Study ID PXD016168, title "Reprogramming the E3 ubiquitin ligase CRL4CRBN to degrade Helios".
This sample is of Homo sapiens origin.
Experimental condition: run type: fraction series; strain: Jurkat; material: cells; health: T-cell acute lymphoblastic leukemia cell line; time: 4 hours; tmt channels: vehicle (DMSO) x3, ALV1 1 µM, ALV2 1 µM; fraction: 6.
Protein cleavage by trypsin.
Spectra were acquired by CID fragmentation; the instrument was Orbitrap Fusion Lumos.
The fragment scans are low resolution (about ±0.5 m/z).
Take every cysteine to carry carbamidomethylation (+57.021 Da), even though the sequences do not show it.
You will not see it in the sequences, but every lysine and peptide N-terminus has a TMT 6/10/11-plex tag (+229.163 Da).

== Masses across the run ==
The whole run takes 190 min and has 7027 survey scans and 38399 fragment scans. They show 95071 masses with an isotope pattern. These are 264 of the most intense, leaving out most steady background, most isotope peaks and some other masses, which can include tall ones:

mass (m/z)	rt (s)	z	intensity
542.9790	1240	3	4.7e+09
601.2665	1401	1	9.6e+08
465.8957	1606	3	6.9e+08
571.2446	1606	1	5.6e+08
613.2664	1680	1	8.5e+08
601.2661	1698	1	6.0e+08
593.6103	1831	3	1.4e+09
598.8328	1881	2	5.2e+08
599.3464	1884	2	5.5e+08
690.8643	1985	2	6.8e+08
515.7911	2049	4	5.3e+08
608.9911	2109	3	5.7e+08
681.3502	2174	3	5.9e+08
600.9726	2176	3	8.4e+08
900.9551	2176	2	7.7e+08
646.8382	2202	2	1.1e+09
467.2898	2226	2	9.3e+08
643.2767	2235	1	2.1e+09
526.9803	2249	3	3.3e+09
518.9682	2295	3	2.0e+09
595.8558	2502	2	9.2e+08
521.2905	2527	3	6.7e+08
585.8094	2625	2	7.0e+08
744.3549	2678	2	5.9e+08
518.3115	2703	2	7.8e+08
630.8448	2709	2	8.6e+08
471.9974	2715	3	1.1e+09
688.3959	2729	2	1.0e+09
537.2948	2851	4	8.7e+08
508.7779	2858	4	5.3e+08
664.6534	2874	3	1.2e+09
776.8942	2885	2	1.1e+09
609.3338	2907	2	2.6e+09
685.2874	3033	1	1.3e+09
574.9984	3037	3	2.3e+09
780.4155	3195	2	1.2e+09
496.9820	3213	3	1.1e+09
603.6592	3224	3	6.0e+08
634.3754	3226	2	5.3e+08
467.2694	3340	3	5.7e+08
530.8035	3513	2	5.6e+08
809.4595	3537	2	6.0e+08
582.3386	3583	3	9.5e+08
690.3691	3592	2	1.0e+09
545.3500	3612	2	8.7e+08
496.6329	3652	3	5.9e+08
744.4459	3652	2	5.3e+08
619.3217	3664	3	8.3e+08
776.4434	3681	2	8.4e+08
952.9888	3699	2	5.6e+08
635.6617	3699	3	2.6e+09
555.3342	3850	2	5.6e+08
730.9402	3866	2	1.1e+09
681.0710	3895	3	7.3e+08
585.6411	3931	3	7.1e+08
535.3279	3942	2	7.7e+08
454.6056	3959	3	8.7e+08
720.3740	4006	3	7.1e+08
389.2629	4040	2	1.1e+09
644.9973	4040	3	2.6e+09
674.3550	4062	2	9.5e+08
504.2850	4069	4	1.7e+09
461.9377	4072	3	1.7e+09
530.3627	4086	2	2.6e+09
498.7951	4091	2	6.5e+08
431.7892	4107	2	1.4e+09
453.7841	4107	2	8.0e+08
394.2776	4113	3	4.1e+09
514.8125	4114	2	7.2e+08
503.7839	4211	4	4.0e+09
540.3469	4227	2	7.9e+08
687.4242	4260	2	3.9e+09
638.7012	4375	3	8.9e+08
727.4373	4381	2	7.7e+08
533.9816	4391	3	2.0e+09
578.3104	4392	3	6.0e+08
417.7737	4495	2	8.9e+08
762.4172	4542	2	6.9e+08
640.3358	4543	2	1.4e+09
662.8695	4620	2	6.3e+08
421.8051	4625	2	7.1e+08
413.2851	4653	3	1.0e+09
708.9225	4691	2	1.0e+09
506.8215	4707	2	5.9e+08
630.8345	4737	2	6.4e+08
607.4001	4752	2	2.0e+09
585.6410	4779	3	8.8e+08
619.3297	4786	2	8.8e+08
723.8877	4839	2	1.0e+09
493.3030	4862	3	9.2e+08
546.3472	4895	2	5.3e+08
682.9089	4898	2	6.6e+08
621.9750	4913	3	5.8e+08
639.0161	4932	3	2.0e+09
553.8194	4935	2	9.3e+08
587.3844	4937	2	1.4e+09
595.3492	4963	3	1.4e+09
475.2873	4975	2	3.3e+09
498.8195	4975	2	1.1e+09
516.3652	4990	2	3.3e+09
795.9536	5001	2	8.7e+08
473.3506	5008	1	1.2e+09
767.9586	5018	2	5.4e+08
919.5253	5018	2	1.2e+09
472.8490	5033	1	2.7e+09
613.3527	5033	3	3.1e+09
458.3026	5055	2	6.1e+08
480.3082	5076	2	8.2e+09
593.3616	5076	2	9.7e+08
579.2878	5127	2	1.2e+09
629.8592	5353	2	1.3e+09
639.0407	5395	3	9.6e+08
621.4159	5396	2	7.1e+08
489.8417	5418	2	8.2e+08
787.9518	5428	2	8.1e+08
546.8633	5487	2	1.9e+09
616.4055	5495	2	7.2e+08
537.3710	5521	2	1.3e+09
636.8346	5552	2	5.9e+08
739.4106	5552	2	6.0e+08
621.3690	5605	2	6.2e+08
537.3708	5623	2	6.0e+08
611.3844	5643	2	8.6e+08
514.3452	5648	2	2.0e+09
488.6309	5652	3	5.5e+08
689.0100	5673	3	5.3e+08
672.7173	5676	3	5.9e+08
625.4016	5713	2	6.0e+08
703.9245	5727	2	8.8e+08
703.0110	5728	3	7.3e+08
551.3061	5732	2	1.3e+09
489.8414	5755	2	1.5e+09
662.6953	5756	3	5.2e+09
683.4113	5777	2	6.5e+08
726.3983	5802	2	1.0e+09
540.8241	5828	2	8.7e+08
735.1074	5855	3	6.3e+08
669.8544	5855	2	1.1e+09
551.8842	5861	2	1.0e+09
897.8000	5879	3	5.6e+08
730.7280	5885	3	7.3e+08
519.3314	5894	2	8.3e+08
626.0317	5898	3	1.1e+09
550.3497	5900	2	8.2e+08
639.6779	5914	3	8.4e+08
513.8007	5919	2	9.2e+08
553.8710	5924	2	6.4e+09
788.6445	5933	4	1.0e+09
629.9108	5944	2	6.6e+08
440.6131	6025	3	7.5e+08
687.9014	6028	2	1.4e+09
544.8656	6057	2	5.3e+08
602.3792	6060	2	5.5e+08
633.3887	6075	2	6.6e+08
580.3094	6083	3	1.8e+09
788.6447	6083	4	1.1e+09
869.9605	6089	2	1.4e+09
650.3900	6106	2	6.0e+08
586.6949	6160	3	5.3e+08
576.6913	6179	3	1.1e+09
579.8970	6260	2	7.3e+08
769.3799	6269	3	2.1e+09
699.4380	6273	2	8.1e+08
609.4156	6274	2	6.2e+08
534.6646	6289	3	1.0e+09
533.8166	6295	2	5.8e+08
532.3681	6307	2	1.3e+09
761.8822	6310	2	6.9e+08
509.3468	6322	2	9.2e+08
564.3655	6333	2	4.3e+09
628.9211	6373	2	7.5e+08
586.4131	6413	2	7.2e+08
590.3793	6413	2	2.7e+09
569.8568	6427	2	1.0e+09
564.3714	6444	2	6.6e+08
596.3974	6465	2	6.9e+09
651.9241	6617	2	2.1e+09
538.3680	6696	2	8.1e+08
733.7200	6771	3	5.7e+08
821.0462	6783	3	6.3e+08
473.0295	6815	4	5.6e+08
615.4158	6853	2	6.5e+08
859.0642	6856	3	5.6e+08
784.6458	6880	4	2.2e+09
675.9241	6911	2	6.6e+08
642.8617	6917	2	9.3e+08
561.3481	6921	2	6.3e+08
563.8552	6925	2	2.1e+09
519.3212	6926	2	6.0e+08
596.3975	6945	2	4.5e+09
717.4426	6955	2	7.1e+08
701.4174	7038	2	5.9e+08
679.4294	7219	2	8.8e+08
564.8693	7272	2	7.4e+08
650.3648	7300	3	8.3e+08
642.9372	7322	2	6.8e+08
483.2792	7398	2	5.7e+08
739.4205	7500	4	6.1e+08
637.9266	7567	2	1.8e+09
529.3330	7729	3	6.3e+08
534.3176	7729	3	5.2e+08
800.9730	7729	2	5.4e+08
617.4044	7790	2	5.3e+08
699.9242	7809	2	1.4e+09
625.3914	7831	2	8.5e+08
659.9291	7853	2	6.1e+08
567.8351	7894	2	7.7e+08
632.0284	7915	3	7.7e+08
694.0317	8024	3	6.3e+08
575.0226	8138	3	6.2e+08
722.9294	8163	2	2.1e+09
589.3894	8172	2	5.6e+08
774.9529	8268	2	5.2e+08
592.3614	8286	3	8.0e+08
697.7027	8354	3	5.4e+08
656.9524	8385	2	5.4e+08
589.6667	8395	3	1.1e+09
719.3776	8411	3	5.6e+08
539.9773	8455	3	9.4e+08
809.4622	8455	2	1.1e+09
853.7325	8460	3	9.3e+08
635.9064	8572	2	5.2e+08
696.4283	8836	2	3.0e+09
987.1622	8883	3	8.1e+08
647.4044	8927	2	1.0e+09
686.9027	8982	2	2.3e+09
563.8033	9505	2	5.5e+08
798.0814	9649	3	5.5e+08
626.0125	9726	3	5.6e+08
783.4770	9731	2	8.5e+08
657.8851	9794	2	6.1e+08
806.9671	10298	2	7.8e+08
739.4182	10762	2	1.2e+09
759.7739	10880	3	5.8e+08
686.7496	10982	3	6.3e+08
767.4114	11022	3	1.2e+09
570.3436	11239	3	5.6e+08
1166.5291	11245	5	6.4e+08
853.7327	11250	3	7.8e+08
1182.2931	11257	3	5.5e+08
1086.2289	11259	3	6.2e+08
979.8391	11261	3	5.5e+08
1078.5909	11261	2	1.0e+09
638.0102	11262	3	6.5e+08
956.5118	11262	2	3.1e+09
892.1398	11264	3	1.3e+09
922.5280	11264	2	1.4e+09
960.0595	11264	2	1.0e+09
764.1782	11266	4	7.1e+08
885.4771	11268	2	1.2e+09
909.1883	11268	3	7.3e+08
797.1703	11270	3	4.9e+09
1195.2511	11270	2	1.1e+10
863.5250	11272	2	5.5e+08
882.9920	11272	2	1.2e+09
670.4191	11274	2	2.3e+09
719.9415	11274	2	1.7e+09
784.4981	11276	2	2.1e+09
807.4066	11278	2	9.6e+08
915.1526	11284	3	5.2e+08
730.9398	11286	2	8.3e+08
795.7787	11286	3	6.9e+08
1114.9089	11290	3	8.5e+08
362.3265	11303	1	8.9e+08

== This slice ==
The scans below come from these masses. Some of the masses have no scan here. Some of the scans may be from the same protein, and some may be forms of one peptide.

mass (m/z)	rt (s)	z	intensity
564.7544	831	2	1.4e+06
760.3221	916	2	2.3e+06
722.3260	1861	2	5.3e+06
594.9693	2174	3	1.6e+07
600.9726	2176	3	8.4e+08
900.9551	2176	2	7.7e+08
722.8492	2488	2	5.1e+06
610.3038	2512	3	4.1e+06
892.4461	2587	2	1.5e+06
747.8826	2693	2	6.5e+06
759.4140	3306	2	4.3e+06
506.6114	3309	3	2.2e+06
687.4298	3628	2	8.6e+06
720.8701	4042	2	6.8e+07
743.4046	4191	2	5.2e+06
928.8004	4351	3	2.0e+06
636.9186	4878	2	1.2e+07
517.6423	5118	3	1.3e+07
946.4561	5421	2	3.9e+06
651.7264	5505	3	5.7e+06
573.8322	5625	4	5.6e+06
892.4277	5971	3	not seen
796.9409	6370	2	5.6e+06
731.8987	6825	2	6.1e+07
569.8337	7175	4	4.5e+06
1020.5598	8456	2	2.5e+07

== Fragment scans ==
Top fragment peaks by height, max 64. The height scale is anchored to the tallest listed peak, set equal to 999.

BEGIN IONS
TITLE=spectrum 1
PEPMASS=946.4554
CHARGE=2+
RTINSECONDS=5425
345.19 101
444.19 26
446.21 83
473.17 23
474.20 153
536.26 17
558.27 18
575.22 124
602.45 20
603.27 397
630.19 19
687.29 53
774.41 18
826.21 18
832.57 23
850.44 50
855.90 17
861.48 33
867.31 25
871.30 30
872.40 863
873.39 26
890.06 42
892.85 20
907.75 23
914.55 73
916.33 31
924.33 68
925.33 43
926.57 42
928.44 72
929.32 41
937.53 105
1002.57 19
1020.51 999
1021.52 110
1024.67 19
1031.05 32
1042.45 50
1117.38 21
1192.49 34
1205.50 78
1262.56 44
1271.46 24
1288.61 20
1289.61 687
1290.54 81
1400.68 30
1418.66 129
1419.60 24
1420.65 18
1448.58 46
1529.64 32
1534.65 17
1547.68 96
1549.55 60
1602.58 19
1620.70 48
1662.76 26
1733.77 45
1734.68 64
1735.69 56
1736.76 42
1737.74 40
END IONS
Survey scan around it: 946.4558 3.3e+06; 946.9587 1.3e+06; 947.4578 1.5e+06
Proposed peptide: DEEPGDGLYGWTAPR (high, 99%)
Source protein: G patch domain-containing protein 1 (GPATCH1, Q9BRR8)
Assigned peaks: b1 345.19, y4 444.19, a2 446.21, y8-H2O++ 473.17, b2 474.20, a3 575.22, b3 603.27, y6 687.29, y7 850.44, b6 872.40, b6 isotope 873.39, parent-H2O++ 937.53, y9-H2O 1002.57, y9 1020.51, y9 isotope 1021.52, b8 1042.45, y11 1192.49, b9 1205.50, b10 1262.56, y12 1289.61, y12 isotope 1290.54, y13-H2O 1400.68, y13 1418.66, y13 isotope 1419.60, b11 1448.58, y14-H2O 1529.64, y14 1547.68, b12 1549.55, b13 1620.70

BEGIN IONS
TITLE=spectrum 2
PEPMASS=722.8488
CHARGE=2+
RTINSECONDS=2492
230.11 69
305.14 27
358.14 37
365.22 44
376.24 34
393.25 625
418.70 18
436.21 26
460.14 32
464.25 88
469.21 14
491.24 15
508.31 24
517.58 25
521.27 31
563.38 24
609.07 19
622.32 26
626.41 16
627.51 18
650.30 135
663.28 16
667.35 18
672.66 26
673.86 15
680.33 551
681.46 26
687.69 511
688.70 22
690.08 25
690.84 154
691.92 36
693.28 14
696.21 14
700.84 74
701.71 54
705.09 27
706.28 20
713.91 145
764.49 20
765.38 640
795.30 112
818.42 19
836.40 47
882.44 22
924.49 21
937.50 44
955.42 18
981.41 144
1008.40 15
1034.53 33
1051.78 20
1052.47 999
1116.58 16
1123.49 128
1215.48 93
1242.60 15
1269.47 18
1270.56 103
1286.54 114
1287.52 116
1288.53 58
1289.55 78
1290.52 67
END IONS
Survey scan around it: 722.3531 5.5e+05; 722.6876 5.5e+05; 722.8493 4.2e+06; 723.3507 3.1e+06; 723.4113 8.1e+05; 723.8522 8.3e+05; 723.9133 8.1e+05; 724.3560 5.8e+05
Proposed peptide: YAGEDATDAFR (high, 99%)
Source protein: Acyl-CoA 6-desaturase (FADS2, O95864)
Assigned peaks: a1 365.22, y3-NH3 376.24, y3 or b1 393.25, a2 436.21, b2 464.25, y4 508.31, b3 521.27, a4 622.32, b4 650.30, y6 680.33, y6 isotope 681.46, parent-H2O++ 713.91, b5 765.38, y7 795.30, b6-H2O 818.42, b6 836.40, y8 924.49, b7 937.50, y9 981.41, y10 1052.47, b9 1123.49, b10 1270.56

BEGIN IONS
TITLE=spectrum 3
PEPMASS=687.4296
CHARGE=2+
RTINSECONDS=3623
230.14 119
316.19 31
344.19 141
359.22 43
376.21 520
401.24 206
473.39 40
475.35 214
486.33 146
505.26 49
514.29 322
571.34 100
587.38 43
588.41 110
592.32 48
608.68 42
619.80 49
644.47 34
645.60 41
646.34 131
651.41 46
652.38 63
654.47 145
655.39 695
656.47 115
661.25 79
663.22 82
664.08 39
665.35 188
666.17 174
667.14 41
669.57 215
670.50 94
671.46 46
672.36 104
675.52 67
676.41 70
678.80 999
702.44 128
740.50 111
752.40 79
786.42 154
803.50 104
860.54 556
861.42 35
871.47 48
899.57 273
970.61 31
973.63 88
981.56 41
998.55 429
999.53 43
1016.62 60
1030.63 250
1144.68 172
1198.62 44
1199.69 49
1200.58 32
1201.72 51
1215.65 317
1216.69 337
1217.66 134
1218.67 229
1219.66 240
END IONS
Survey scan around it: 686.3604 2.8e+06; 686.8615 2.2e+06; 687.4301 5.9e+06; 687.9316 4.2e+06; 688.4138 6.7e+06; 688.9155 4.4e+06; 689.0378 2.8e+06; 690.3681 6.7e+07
Proposed peptide: NGIGTNLVK (high, 99%)
Source protein: N-alpha-acetyltransferase 30 (NAA30, Q147X3)
Assigned peaks: a1 316.19, b1 344.19, y1-NH3 359.22, y1 376.21, b2 401.24, y2 475.35, a3 486.33, b3 514.29, b4 571.34, y3 588.41, a5 644.47, b5-NH3 655.39, b5-NH3 isotope 656.47, b5 672.36, parent-H2O++ 678.80, y4 702.44, b6 786.42, y5 803.50, y6 860.54, y6 isotope 861.42, a7 871.47, b7 899.57, a8 970.61, y7 973.63, b8-NH3 981.56, b8 998.55, b8 isotope 999.53, y8 1030.63

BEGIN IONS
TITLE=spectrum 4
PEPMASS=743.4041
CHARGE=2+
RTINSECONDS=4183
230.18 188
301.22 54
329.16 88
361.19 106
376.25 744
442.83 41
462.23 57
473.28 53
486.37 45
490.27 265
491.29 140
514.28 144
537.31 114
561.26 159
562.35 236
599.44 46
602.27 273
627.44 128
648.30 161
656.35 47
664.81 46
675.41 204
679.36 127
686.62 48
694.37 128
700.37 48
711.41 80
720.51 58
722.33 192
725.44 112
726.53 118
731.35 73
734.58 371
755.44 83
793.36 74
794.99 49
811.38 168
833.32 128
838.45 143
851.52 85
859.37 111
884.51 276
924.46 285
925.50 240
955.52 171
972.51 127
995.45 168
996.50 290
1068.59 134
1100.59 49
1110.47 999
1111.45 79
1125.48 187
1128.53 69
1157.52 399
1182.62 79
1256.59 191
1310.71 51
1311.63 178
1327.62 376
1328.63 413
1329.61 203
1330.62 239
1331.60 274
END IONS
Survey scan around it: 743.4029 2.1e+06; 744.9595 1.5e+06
Proposed peptide: MEASYLADK (high, 99%)
Source protein: GRIP and coiled-coil domain-containing protein 1 (GCC1, Q96CN9)
Assigned peaks: b1 361.19, y1 376.25, a2 462.23, y2-H2O 473.28, b2 490.27, y2 491.29, b3 561.26, y3 562.35, b4 648.30, y4 675.41, parent-H2O++ 734.58, b5-H2O 793.36, b5 811.38, y5 838.45, b6 924.46, y6 925.50, b7 995.45, y7 996.50, b8 1110.47, b8 isotope 1111.45, y8 1125.48

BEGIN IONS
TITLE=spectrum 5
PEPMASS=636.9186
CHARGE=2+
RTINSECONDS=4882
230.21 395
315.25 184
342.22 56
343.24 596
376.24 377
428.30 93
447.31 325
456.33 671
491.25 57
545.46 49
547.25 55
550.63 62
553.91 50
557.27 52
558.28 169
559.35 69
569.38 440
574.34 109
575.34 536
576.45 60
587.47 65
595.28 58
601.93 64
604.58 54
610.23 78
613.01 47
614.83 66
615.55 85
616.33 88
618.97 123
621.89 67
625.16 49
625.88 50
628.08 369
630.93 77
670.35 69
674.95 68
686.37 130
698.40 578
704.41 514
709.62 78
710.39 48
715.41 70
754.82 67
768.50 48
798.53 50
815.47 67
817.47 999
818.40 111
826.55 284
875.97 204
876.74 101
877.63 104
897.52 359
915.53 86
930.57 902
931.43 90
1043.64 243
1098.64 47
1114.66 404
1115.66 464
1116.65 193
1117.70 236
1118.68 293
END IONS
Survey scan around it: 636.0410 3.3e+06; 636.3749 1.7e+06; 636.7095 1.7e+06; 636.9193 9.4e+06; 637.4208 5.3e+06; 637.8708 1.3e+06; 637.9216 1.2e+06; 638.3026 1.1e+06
Proposed peptide: LILEQAK (high, 99%)
Source protein: ATPase family AAA domain-containing protein 2B (ATAD2B, Q9ULI0)
Assigned peaks: a1 315.25, b1 343.24, y1 376.24, a2 428.30, y2 447.31, b2 456.33, y3-H2O 557.27, y3-NH3 558.28, y3-NH3 isotope 559.35, b3 569.38, y3 575.34, y3 isotope 576.45, parent-H2O++ 628.08, y4-H2O 686.37, b4 698.40, y4 704.41, a5 798.53, y5 817.47, y5 isotope 818.40, b5 826.55, b6 897.52, y6 930.57, y6 isotope 931.43

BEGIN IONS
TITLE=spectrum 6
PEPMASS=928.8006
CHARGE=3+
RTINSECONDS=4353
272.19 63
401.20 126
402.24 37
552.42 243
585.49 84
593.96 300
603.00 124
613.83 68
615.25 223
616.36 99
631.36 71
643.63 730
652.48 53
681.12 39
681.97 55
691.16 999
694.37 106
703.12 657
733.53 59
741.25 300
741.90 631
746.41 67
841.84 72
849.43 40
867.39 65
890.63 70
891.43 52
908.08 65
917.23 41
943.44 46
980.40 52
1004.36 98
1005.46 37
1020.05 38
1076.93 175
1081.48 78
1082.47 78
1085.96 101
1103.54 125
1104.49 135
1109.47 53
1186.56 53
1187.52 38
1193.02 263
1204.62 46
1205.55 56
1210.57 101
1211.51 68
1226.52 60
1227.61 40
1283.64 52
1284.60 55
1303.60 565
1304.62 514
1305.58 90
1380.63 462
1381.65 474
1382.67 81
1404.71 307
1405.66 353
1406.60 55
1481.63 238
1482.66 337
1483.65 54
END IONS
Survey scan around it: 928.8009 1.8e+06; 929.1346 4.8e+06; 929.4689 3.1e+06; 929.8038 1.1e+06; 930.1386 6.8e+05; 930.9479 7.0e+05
Proposed peptide: SNSIDGSNVTVTPGPGEQTVDVEPR (high, 99%)
Source protein: Transcriptional-regulating factor 1 (TRERF1, Q96PN7)
Assigned peaks: y2 272.19, y3 401.20, y3 isotope 402.24, b9++ 552.42, b10++ 603.00, y11++ 613.83, y5 615.25, y5 isotope 616.36, b4 631.36, y13-H2O++ 681.97, y13++ 691.16, b12++ 703.12, y14++ 741.25, b5 746.41, y16++ 841.84, y8 943.44, b8 1004.36, b8 isotope 1005.46, y20++ 1020.05, b20++ 1085.96, b9 1103.54, b10-H2O 1186.56, b22++ 1193.02, b10 1204.62, y11 1226.52, y11 isotope 1227.61, y12 1283.64, b11 1303.60, b11 isotope 1304.62, y13 1380.63, y13 isotope 1381.65, b12 1404.71, y14 1481.63

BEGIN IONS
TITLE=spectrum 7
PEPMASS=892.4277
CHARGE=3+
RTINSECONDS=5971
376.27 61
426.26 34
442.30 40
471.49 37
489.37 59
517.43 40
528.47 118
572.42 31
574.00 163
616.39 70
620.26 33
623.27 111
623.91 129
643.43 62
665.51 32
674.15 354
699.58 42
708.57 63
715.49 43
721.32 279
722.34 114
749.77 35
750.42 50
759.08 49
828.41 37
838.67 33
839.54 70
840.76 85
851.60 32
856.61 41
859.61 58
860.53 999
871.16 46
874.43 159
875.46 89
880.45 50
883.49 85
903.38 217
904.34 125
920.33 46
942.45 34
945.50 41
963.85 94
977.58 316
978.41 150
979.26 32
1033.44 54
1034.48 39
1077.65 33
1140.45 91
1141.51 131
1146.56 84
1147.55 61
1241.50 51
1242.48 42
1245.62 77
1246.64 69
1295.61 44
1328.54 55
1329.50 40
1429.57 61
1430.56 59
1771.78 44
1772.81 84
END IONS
Proposed peptide: unknown

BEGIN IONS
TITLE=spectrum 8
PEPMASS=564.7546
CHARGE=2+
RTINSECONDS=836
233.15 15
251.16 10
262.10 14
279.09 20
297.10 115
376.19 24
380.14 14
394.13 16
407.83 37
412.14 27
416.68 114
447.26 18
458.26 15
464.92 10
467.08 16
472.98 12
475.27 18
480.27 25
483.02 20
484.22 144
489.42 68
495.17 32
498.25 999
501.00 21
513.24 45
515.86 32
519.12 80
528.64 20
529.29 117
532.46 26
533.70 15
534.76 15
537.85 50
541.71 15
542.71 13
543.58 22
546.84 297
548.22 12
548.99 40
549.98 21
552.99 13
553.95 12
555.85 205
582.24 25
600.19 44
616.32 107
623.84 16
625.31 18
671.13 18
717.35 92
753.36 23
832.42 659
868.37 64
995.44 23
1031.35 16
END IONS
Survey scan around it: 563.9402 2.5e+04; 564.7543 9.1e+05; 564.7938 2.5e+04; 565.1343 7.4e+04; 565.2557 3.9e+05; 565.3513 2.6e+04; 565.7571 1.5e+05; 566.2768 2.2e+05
Proposed peptide: NNASTDYD (high, 99%)
Source protein: Large ribosomal subunit protein uL3 (RPL3, P39023)
Assigned peaks: y2-H2O 279.09, y2 297.10, y3 412.14, y4-H2O 495.17, y4 513.24, b3 529.29, parent-H2O++ 555.85, y5-H2O 582.24, y5 600.19, b4 616.32, b5 717.35, b6 832.42, b7 995.44

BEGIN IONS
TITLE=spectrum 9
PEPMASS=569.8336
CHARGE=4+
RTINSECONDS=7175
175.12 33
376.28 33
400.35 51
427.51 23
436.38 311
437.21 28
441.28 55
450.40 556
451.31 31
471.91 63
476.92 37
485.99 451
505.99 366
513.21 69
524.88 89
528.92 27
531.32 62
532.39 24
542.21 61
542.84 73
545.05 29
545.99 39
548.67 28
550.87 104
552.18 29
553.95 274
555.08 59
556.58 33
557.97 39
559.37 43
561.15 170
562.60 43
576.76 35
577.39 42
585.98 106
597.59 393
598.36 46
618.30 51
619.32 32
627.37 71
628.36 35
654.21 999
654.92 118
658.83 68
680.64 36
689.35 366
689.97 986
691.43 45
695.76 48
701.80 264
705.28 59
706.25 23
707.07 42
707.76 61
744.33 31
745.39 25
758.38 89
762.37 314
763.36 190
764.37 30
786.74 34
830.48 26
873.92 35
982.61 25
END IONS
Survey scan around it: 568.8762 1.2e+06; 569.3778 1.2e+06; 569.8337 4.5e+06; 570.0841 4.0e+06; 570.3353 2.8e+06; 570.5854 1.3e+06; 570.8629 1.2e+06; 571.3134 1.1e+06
Proposed peptide: AVMSSGHALSPIIRPLLER (high, 99%)
Source protein: ATPase family AAA domain-containing protein 2B (ATAD2B, Q9ULI0)
Assigned peaks: y1 175.12, b2 400.35, y11+++ 436.38, b7++ 450.40, b8++ 485.99, y13+++ 505.99, y14+++ 524.88, b3 531.32, b3 isotope 532.39, b14+++ 550.87, y9++ or y15+++ 553.95, b10++ 585.98, y10++ 597.59, b4 618.30, y5 627.37, y5 isotope 628.36, y11++ 654.21, y12++ 689.35, b18+++ 701.80, b5 705.28, b5 isotope 706.25, y13++ 758.38, b6 762.37, b6 isotope 763.36

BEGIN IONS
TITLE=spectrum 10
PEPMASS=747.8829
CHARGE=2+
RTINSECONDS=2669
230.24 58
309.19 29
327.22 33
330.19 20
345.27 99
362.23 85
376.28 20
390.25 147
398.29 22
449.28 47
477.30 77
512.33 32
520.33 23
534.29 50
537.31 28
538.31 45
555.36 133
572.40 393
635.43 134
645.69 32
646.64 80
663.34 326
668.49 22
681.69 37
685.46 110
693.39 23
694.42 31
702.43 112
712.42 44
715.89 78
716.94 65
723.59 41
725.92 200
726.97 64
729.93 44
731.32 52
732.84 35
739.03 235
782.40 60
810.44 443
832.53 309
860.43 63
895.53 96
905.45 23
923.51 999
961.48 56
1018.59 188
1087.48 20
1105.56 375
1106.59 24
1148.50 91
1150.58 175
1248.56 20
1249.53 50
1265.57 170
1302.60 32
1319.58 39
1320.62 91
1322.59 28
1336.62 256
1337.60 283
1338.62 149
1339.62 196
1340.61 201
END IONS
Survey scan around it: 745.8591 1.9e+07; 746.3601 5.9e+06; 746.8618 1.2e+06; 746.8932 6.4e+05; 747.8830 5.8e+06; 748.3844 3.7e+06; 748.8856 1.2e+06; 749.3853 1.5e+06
Proposed peptide: CSGEFLPQTAR (high, 99%)
Source protein: Ubiquitin-associated and SH3 domain-containing protein A (UBASH3A, P57075)
Assigned peaks: y3-NH3 330.19, a1 362.23, b1 390.25, a2 449.28, b2 477.30, b3 534.29, y5-NH3 555.36, y5 572.40, a4 635.43, b4 663.34, y6-NH3 668.49, y6 685.46, parent-H2O++ 739.03, a5 782.40, b5 810.44, y7 832.53, a6 895.53, b6-H2O 905.45, b6 923.51, y8 961.48, y9 1018.59, y10 1105.56, y10 isotope 1106.59, b8 1148.50, b9 1249.53, b10-H2O 1302.60, b10 1320.62

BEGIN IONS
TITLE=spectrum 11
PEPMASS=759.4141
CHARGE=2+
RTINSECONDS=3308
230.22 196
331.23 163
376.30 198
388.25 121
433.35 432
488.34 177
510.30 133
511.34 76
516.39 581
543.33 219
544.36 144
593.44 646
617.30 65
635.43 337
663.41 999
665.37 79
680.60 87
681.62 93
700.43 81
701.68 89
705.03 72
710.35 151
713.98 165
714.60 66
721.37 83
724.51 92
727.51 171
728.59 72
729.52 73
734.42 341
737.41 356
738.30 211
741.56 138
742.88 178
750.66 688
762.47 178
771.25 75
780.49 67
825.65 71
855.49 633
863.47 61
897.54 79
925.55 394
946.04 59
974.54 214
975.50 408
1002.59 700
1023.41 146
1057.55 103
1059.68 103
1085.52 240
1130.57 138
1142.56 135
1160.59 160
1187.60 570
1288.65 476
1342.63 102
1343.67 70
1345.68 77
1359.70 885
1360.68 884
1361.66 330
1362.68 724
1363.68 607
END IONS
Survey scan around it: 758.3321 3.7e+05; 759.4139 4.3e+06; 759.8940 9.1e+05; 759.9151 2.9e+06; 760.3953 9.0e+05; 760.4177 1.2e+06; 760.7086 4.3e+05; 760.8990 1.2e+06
Proposed peptide: TGQFVYCGK (high, 99%)
Source protein: Large ribosomal subunit protein uL2 (RPL8, P62917)
Assigned peaks: b1 331.23, y1 376.30, b2 388.25, y2 433.35, a3 488.34, b3 516.39, y3 593.44, b4 663.41, parent-H2O++ 750.66, b5 762.47, y5 855.49, a6 897.54, b6 925.55, y6 1002.59, a7 1057.55, b7 1085.52, y7 1130.57, b8 1142.56, y8 1187.60

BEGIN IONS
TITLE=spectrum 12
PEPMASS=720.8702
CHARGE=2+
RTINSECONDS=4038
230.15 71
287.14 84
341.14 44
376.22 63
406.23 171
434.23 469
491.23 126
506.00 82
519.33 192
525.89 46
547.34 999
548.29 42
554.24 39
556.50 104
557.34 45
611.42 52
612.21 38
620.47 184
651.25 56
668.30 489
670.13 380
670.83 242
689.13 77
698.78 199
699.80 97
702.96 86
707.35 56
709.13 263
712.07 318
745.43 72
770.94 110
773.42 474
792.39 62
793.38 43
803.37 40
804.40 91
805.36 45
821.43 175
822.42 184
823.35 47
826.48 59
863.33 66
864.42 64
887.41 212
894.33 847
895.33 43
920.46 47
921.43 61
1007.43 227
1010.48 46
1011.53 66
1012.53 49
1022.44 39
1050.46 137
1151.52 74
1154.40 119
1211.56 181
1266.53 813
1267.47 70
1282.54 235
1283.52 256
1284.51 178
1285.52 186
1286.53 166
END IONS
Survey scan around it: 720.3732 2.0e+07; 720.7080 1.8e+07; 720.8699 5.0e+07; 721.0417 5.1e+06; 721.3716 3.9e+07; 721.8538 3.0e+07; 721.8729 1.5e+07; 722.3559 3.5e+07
Proposed peptide: GFLPENYTDR (high, 99%)
Source protein: Ubiquitin-associated and SH3 domain-containing protein A (UBASH3A, P57075)
Assigned peaks: b1 287.14, a2 406.23, b2 434.23, a3 519.33, b3 547.34, b3 isotope 548.29, y4 554.24, y5-NH3 651.25, y5 668.30, parent-H2O++ 712.07, a5 745.43, b5 773.42, b6 887.41, y7 894.33, y7 isotope 895.33, y8 1007.43, a7 1022.44, b7 1050.46, b8 1151.52, y9 1154.40, b9 1266.53, b9 isotope 1267.47

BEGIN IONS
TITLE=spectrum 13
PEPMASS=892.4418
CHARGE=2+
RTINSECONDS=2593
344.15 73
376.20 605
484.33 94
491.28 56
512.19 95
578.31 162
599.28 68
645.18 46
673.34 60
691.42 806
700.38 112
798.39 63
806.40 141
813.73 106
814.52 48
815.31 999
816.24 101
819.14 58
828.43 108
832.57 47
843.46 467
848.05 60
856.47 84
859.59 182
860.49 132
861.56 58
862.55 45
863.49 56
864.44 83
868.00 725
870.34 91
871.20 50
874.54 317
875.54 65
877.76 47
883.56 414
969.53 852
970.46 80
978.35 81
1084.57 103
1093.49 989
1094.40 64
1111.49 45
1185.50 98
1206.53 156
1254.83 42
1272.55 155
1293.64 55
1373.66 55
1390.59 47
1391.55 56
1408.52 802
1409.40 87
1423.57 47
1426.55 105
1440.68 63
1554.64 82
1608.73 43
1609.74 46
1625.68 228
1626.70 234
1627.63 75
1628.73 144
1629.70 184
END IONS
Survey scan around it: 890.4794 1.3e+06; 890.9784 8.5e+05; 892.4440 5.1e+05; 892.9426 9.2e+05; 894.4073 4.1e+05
Proposed peptide: NN[Ammonia-loss]ASTDYDLSDK (medium, 70%)
Source protein: Large ribosomal subunit protein uL3 (RPL3, P39023), if the peptide is right
Assigned peaks: b1 344.15, y1 376.20, a3 484.33, y2 491.28, b3 512.19, y3 578.31, b4 599.28, y4-H2O 673.34, y4 691.42, b5 700.38, b6-NH3 798.39, y5 806.40, b6 815.31, b6 isotope 816.24, parent-H2O++ 883.56, y6 969.53, y6 isotope 970.46, b7 978.35, y7 1084.57, b8 1093.49, b8 isotope 1094.40, y8 1185.50, b9 1206.53, y9 1272.55, b10 1293.64, b11-H2O 1390.59, b11-NH3 1391.55, b11 1408.52, b11 isotope 1409.40, y11-NH3 1423.57, y11 1440.68

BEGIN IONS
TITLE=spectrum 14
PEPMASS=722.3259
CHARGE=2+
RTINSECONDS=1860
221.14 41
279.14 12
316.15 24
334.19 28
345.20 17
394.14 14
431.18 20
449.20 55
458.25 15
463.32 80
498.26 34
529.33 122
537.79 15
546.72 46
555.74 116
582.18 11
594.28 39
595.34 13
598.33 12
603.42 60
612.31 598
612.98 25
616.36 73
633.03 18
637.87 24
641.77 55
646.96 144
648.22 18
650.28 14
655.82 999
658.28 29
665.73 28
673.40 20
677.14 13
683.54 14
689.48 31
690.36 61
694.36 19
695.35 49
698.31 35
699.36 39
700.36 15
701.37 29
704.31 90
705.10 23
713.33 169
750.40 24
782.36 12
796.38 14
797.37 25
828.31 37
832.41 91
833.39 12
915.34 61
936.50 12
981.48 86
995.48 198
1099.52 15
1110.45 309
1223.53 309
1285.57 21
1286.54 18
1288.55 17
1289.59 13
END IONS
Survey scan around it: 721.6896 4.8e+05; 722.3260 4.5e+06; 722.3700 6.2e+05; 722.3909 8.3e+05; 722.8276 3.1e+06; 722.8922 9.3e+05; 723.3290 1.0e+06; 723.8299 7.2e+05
Against scan 8, the neutral mass is about 315.14 Da heavier. The peaks in common include that scan's b3, b4, b6 and b7. Shifted by that mass: scan 8's y2 to 612.31 (y5 here), y4 to 828.31 (y7 here), y5 to 915.34 (y8 here).
Proposed peptide: NNASTDYDLSD (high, 99%)
Source protein: Large ribosomal subunit protein uL3 (RPL3, P39023)
Assigned peaks: y2 221.14, y3 334.19, y4-H2O 431.18, y4 449.20, b3 529.33, y5-H2O 594.28, y5-H2O isotope 595.34, b4-H2O 598.33, y5 612.31, b4 616.36, a5 689.48, b5-H2O 699.36, parent-H2O++ 713.33, y7 828.31, b6 832.41, b6 isotope 833.39, y8 915.34, b7 995.48, b8 1110.45, b9 1223.53

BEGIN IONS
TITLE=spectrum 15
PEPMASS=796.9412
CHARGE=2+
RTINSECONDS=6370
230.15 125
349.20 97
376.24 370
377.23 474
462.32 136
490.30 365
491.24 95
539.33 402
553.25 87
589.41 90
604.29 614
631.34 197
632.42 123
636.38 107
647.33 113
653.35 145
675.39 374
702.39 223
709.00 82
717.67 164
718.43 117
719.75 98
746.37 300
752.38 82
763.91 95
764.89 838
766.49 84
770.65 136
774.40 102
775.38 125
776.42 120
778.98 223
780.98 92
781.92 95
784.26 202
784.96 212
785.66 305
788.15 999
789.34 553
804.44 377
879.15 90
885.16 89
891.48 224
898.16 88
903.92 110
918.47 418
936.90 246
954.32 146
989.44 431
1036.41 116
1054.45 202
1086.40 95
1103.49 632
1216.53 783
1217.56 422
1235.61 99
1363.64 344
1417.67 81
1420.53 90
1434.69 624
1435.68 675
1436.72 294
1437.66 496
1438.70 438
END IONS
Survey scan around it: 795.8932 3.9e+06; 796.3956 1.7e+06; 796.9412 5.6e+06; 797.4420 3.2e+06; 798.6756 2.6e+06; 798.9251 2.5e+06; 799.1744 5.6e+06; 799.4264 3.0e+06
Proposed peptide: FLNAESYYK (high, 99%)
Source protein: Tetratricopeptide repeat protein 14 (TTC14, Q96N46)
Assigned peaks: a1 349.20, y1 376.24, b1 377.23, a2 462.32, b2 490.30, b2 isotope 491.24, y2 539.33, b3 604.29, a4 647.33, b4 675.39, y3 702.39, parent-H2O++ 788.15, b5 804.44, b6 891.48, y5 918.47, y6 989.44, b7-H2O 1036.41, b7 1054.45, y7 1103.49, y8 1216.53

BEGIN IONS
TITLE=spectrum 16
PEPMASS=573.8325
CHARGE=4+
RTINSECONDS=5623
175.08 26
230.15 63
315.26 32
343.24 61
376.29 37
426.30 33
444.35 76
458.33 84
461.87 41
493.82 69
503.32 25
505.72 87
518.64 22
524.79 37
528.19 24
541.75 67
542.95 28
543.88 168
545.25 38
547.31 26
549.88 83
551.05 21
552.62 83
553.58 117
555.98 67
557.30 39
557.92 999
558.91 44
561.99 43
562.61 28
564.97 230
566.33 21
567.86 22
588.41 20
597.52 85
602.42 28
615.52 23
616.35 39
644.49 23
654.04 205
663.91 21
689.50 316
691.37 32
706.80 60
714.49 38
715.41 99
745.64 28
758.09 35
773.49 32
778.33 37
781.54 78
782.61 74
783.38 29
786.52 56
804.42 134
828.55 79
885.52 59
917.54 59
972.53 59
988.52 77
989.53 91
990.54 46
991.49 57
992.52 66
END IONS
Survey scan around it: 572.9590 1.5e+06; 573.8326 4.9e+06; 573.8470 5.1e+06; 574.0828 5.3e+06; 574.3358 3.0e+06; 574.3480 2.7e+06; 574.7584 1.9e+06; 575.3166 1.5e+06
Against scan 9, this peptide measures about 16.00 Da heavier. The peaks in common include scan 9's y1, y10++, y11++, y12++ and y13++. Moved by the same mass, divided by the ion's charge: that scan's b3 to 547.31, b6 to 778.33, b7++ to 458.33.
Proposed peptide: AVM[Oxidation]SSGHALSPIIRPLLER (high, 99%)
Source protein: ATPase family AAA domain-containing protein 2B (ATAD2B, Q9ULI0)
Assigned peaks: y1 175.08, b7++ 458.33, y13+++ or y8++ 505.72, b3 547.31, y9++ or y15+++ 553.58, y10++ 597.52, b4-H2O 616.35, y11++ 654.04, y12++ 689.50, y13++ 758.09, b6 778.33, y14++ 786.52

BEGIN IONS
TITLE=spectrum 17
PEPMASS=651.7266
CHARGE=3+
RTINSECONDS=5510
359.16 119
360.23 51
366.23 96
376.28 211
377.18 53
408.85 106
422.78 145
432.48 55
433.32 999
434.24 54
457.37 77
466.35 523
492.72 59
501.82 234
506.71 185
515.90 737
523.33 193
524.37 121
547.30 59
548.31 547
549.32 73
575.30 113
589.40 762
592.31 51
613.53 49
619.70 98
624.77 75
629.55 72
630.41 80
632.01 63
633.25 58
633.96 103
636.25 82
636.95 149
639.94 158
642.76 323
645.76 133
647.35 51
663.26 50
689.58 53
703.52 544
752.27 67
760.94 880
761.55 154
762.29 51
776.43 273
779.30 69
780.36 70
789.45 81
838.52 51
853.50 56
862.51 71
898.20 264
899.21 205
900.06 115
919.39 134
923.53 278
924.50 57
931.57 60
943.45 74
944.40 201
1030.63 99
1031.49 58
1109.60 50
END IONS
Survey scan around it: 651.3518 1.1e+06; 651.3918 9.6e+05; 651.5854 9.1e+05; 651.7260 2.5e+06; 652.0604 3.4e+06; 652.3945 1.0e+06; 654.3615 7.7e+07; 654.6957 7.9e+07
Proposed peptide: KGSISVFEVDGK (high, 99%)
Source protein: Histone acetyltransferase KAT7 (KAT7, O95251)
Assigned peaks: y1-NH3 359.16, b3++ 366.23, y1 376.28, y1 isotope 377.18, b4++ 422.78, y2 433.32, y2 isotope 434.24, b5++ 466.35, b6++ 515.90, y3 548.31, y3 isotope 549.32, b7++ 589.40, y4-NH3 630.41, parent-H2O+++ 645.76, y4 647.35, a3 or b9++ 703.52, b10++ 760.94, y5 776.43, b11++ 789.45, y6 923.53, y6 isotope 924.50, b5 931.57, b6 1030.63, b6 isotope 1031.49, y8 1109.60

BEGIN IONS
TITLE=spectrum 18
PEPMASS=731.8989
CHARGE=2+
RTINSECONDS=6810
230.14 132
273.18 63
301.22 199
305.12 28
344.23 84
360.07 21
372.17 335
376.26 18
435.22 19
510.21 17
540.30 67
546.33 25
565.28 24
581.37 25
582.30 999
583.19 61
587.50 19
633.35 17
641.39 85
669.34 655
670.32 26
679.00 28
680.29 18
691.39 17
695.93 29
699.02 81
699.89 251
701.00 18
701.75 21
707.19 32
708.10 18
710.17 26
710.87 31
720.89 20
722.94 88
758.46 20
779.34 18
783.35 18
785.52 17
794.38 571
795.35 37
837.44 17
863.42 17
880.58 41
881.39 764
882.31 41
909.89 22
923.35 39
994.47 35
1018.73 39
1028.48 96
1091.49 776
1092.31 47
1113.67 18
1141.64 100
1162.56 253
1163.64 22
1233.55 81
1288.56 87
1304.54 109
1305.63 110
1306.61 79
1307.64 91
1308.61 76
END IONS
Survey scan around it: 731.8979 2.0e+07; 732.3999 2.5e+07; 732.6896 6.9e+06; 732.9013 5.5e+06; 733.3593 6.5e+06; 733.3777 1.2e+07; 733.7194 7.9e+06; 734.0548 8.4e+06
Proposed peptide: AAPAEPDFIFR (high, 99%)
Source protein: E3 ubiquitin-protein ligase RNF169 (RNF169, Q8NCN4)
Assigned peaks: a1 273.18, b1 301.22, y2-NH3 305.12, a2 344.23, b2 372.17, y3 435.22, b4 540.30, y9++ 546.33, y4-NH3 565.28, y4 582.30, y4 isotope 583.19, a5 641.39, b5 669.34, b5 isotope 670.32, parent-H2O++ 722.94, y6 794.38, y6 isotope 795.35, b7-H2O 863.42, b7 881.39, b7 isotope 882.31, y7 923.35, y8 994.47, b8 1028.48, y9 1091.49, y9 isotope 1092.31, b9 1141.64, y10 1162.56, y10 isotope 1163.64, b10 1288.56

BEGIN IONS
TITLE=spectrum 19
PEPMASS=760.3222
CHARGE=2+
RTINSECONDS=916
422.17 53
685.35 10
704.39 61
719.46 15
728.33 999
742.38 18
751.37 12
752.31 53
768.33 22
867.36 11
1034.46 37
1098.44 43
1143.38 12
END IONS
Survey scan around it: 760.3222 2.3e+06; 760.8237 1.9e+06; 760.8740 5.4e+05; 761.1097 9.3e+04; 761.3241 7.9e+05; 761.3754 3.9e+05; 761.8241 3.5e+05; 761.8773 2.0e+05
Proposed peptide: M[Oxidation]FEDSQDSCR (fairly high, 90%)
Source protein: Nuclear autoantigen Sp-100 (SP100, P23497)
Assigned peaks: y3 422.17, y6 752.31, b4 768.33, y7 867.36, b7 1098.44, y9 1143.38

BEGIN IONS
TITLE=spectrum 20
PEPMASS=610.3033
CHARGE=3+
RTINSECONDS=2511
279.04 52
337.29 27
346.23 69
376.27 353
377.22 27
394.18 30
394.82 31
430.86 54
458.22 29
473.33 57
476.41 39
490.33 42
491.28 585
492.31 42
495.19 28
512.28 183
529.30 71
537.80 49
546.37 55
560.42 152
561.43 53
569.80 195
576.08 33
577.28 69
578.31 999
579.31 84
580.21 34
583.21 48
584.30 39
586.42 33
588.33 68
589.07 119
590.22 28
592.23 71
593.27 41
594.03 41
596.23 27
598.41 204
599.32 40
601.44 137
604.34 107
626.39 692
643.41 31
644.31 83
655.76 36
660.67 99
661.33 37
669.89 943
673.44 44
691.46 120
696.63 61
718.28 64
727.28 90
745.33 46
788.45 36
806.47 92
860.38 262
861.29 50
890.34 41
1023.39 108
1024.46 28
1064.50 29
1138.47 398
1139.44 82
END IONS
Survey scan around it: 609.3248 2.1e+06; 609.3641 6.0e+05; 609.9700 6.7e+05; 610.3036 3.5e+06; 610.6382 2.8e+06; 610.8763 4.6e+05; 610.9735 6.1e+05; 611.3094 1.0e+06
Proposed peptide: NNAS[Formyl]TDYDLSDK (medium, 75%) or NNAST[Formyl]DYDLSDK (very low, 10%)
These differ only in where the modification sits.
Source protein: Large ribosomal subunit protein uL3 (RPL3, P39023)
Assigned peaks (best match): y4++ 346.23, y1 376.27, y1 isotope 377.22, b6++ 430.86, b2 458.22, y2-H2O 473.33, y2 491.28, y2 isotope 492.31, b3-NH3 or b7++ 512.28, b3 529.30, b8++ 569.80, y3 578.31, y3 isotope 579.31, parent-H2O+++ 604.34, b9++ 626.39, b4 644.31, b10++ 669.89, y4-H2O 673.44, y4 691.46, b11++ or b5-H2O 727.28, b5 745.33, y5-H2O 788.45, y5 806.47, b6 860.38, b6 isotope 861.29, b7 1023.39, b7 isotope 1024.46, b8 1138.47, b8 isotope 1139.44

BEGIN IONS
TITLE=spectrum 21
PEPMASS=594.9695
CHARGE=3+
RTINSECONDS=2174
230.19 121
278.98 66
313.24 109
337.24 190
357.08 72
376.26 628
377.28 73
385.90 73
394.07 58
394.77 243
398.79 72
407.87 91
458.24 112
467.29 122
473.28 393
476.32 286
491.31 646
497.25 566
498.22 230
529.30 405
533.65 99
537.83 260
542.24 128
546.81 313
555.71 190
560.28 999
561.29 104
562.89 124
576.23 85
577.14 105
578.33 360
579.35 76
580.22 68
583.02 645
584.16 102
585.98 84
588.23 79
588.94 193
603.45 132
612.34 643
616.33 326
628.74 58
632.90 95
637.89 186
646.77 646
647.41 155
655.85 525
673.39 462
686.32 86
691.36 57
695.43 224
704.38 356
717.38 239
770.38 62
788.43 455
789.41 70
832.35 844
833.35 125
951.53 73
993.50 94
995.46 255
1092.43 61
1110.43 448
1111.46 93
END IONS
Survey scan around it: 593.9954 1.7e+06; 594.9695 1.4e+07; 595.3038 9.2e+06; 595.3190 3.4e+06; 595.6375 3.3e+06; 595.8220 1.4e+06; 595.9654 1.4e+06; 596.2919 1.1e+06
Against scan 14, the neutral mass is about 339.25 Da heavier. Shared peaks include scan 14's b3, b4, b6, b7 and b8. Shifted by that mass: scan 14's y2 to 560.28 (y3 here), y3 to 673.39 (y4 here), y4 to 788.43 (y5 here), y5 to 951.53 (y6 here).
Proposed peptide: NNASTDYDLS[Dehydrated]DK (low, 50%) or NNASTDYDLSD[Dehydrated]K (very low, 35%)
These differ only in where the modification sits.
Source protein: Large ribosomal subunit protein uL3 (RPL3, P39023)
Assigned peaks (best match): y4++ 337.24, y1 376.26, y1 isotope 377.28, y5++ 394.77, b6-H2O++ 407.87, b2 458.24, y6-H2O++ 467.29, y6++ 476.32, y2 491.31, b3 529.30, y7++ 533.65, y3-H2O 542.24, b8-H2O++ 546.81, b8++ 555.71, y3 560.28, y3 isotope 561.29, parent-H2O+++ 588.94, b9-H2O++ 603.45, b9++ 612.34, b4 616.33, b10-H2O++ 637.89, b10++ 646.77, y4 673.39, b11-H2O++ 695.43, b11++ 704.38, b5 717.38, y5-H2O 770.38, y5 788.43, y5 isotope 789.41, b6 832.35, b6 isotope 833.35, y6 951.53, b7 995.46, b8-H2O 1092.43, b8 1110.43, b8 isotope 1111.46

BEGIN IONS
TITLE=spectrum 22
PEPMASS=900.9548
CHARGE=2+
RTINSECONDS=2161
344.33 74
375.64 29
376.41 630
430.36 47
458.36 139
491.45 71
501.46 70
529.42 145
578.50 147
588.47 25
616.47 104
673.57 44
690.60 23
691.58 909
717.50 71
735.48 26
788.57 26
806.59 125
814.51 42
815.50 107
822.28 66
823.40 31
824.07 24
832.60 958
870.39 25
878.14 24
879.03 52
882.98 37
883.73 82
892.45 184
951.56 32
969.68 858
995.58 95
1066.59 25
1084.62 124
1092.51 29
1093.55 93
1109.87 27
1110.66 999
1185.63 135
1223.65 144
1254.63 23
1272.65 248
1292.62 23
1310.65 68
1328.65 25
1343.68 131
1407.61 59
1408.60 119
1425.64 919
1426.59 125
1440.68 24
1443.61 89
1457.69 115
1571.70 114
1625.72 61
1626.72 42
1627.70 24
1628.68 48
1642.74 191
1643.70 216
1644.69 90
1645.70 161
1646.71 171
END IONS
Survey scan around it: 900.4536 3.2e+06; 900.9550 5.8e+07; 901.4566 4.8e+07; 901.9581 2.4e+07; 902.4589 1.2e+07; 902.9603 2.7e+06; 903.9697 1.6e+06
Relative to scan 14, the neutral mass is about 357.26 Da heavier. Recurring here: scan 14's b3, b4, b6, b7, b8 and b9. Moved by the same mass: scan 14's y2 to 578.50 (y3 here), y3 to 691.58 (y4 here), y4 to 806.59 (y5 here), y5 to 969.68 (y6 here), y7 to 1185.63 (y8 here).
Proposed peptide: NNASTDYDLSDK (high, 99%)
Source protein: Large ribosomal subunit protein uL3 (RPL3, P39023)
Assigned peaks: b1 344.33, y1 376.41, a2 430.36, b2 458.36, y2 491.45, a3 501.46, b3 529.42, y3 578.50, a4 588.47, b4 616.47, y4-H2O 673.57, y4 691.58, b5 717.50, y5-H2O 788.57, y5 806.59, b6-H2O 814.51, b6-NH3 815.50, b6 832.60, y6-H2O 951.56, y6 969.68, b7 995.58, y7-H2O 1066.59, y7 1084.62, b8-H2O 1092.51, b8-NH3 1093.55, b8 1110.66, y8 1185.63, b9 1223.65, y9-H2O 1254.63, y9 1272.65, b10-H2O 1292.62, b10 1310.65, y10 1343.68, b11-H2O 1407.61, b11-NH3 1408.60, b11 1425.64, b11 isotope 1426.59, y11-NH3 1440.68, y11 1457.69

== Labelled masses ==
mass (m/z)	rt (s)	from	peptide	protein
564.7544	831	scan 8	NNASTDYD	RPL3
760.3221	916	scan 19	M[Oxidation]FEDSQDSCR	SP100
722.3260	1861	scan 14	NNASTDYDLSD	RPL3
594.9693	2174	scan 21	NNASTDYDLS[Dehydrated]DK (site uncertain)	RPL3
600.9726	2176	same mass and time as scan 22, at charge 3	NNASTDYDLSDK	RPL3
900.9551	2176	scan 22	NNASTDYDLSDK	RPL3
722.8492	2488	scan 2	YAGEDATDAFR	FADS2
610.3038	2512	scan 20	NNAS[Formyl]TDYDLSDK (site uncertain)	RPL3
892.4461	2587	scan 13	NN[Ammonia-loss]ASTDYDLSDK (uncertain)	RPL3, if the peptide is right
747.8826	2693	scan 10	CSGEFLPQTAR	UBASH3A
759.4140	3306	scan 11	TGQFVYCGK	RPL8
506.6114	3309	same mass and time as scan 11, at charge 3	TGQFVYCGK	RPL8
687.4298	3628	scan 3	NGIGTNLVK	NAA30
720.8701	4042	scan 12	GFLPENYTDR	UBASH3A
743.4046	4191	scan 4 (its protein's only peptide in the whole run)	MEASYLADK	GCC1 (rests on one peptide)
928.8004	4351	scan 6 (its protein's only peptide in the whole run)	SNSIDGSNVTVTPGPGEQTVDVEPR	TRERF1 (rests on one peptide)
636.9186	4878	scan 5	LILEQAK	ATAD2B
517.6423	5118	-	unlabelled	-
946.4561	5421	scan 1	DEEPGDGLYGWTAPR	GPATCH1
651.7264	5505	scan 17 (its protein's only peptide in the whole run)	KGSISVFEVDGK	KAT7 (rests on one peptide)
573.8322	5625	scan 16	AVM[Oxidation]SSGHALSPIIRPLLER	ATAD2B
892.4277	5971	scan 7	unlabelled	-
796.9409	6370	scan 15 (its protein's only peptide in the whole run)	FLNAESYYK	TTC14 (rests on one peptide)
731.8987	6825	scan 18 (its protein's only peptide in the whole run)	AAPAEPDFIFR	RNF169 (rests on one peptide)
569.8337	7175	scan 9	AVMSSGHALSPIIRPLLER	ATAD2B
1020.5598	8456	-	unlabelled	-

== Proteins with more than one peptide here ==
- Scans 5, 9 and 16: 2 peptides of ATPase family AAA domain-containing protein 2B (ATAD2B, Q9ULI0). These scans cover residues 667-685 and 1370-1376 of its 1458 residues.
- Scans 8, 14, 20, 21 and 22: 3 peptides of Large ribosomal subunit protein uL3 (RPL3, P39023). These scans cover residues 301-312 of its 403 residues. Scan 13 may belong here too.
- Scans 10 and 12: 2 peptides of Ubiquitin-associated and SH3 domain-containing protein A (UBASH3A, P57075). These scans cover residues 329-338 and 371-381 of its 661 residues.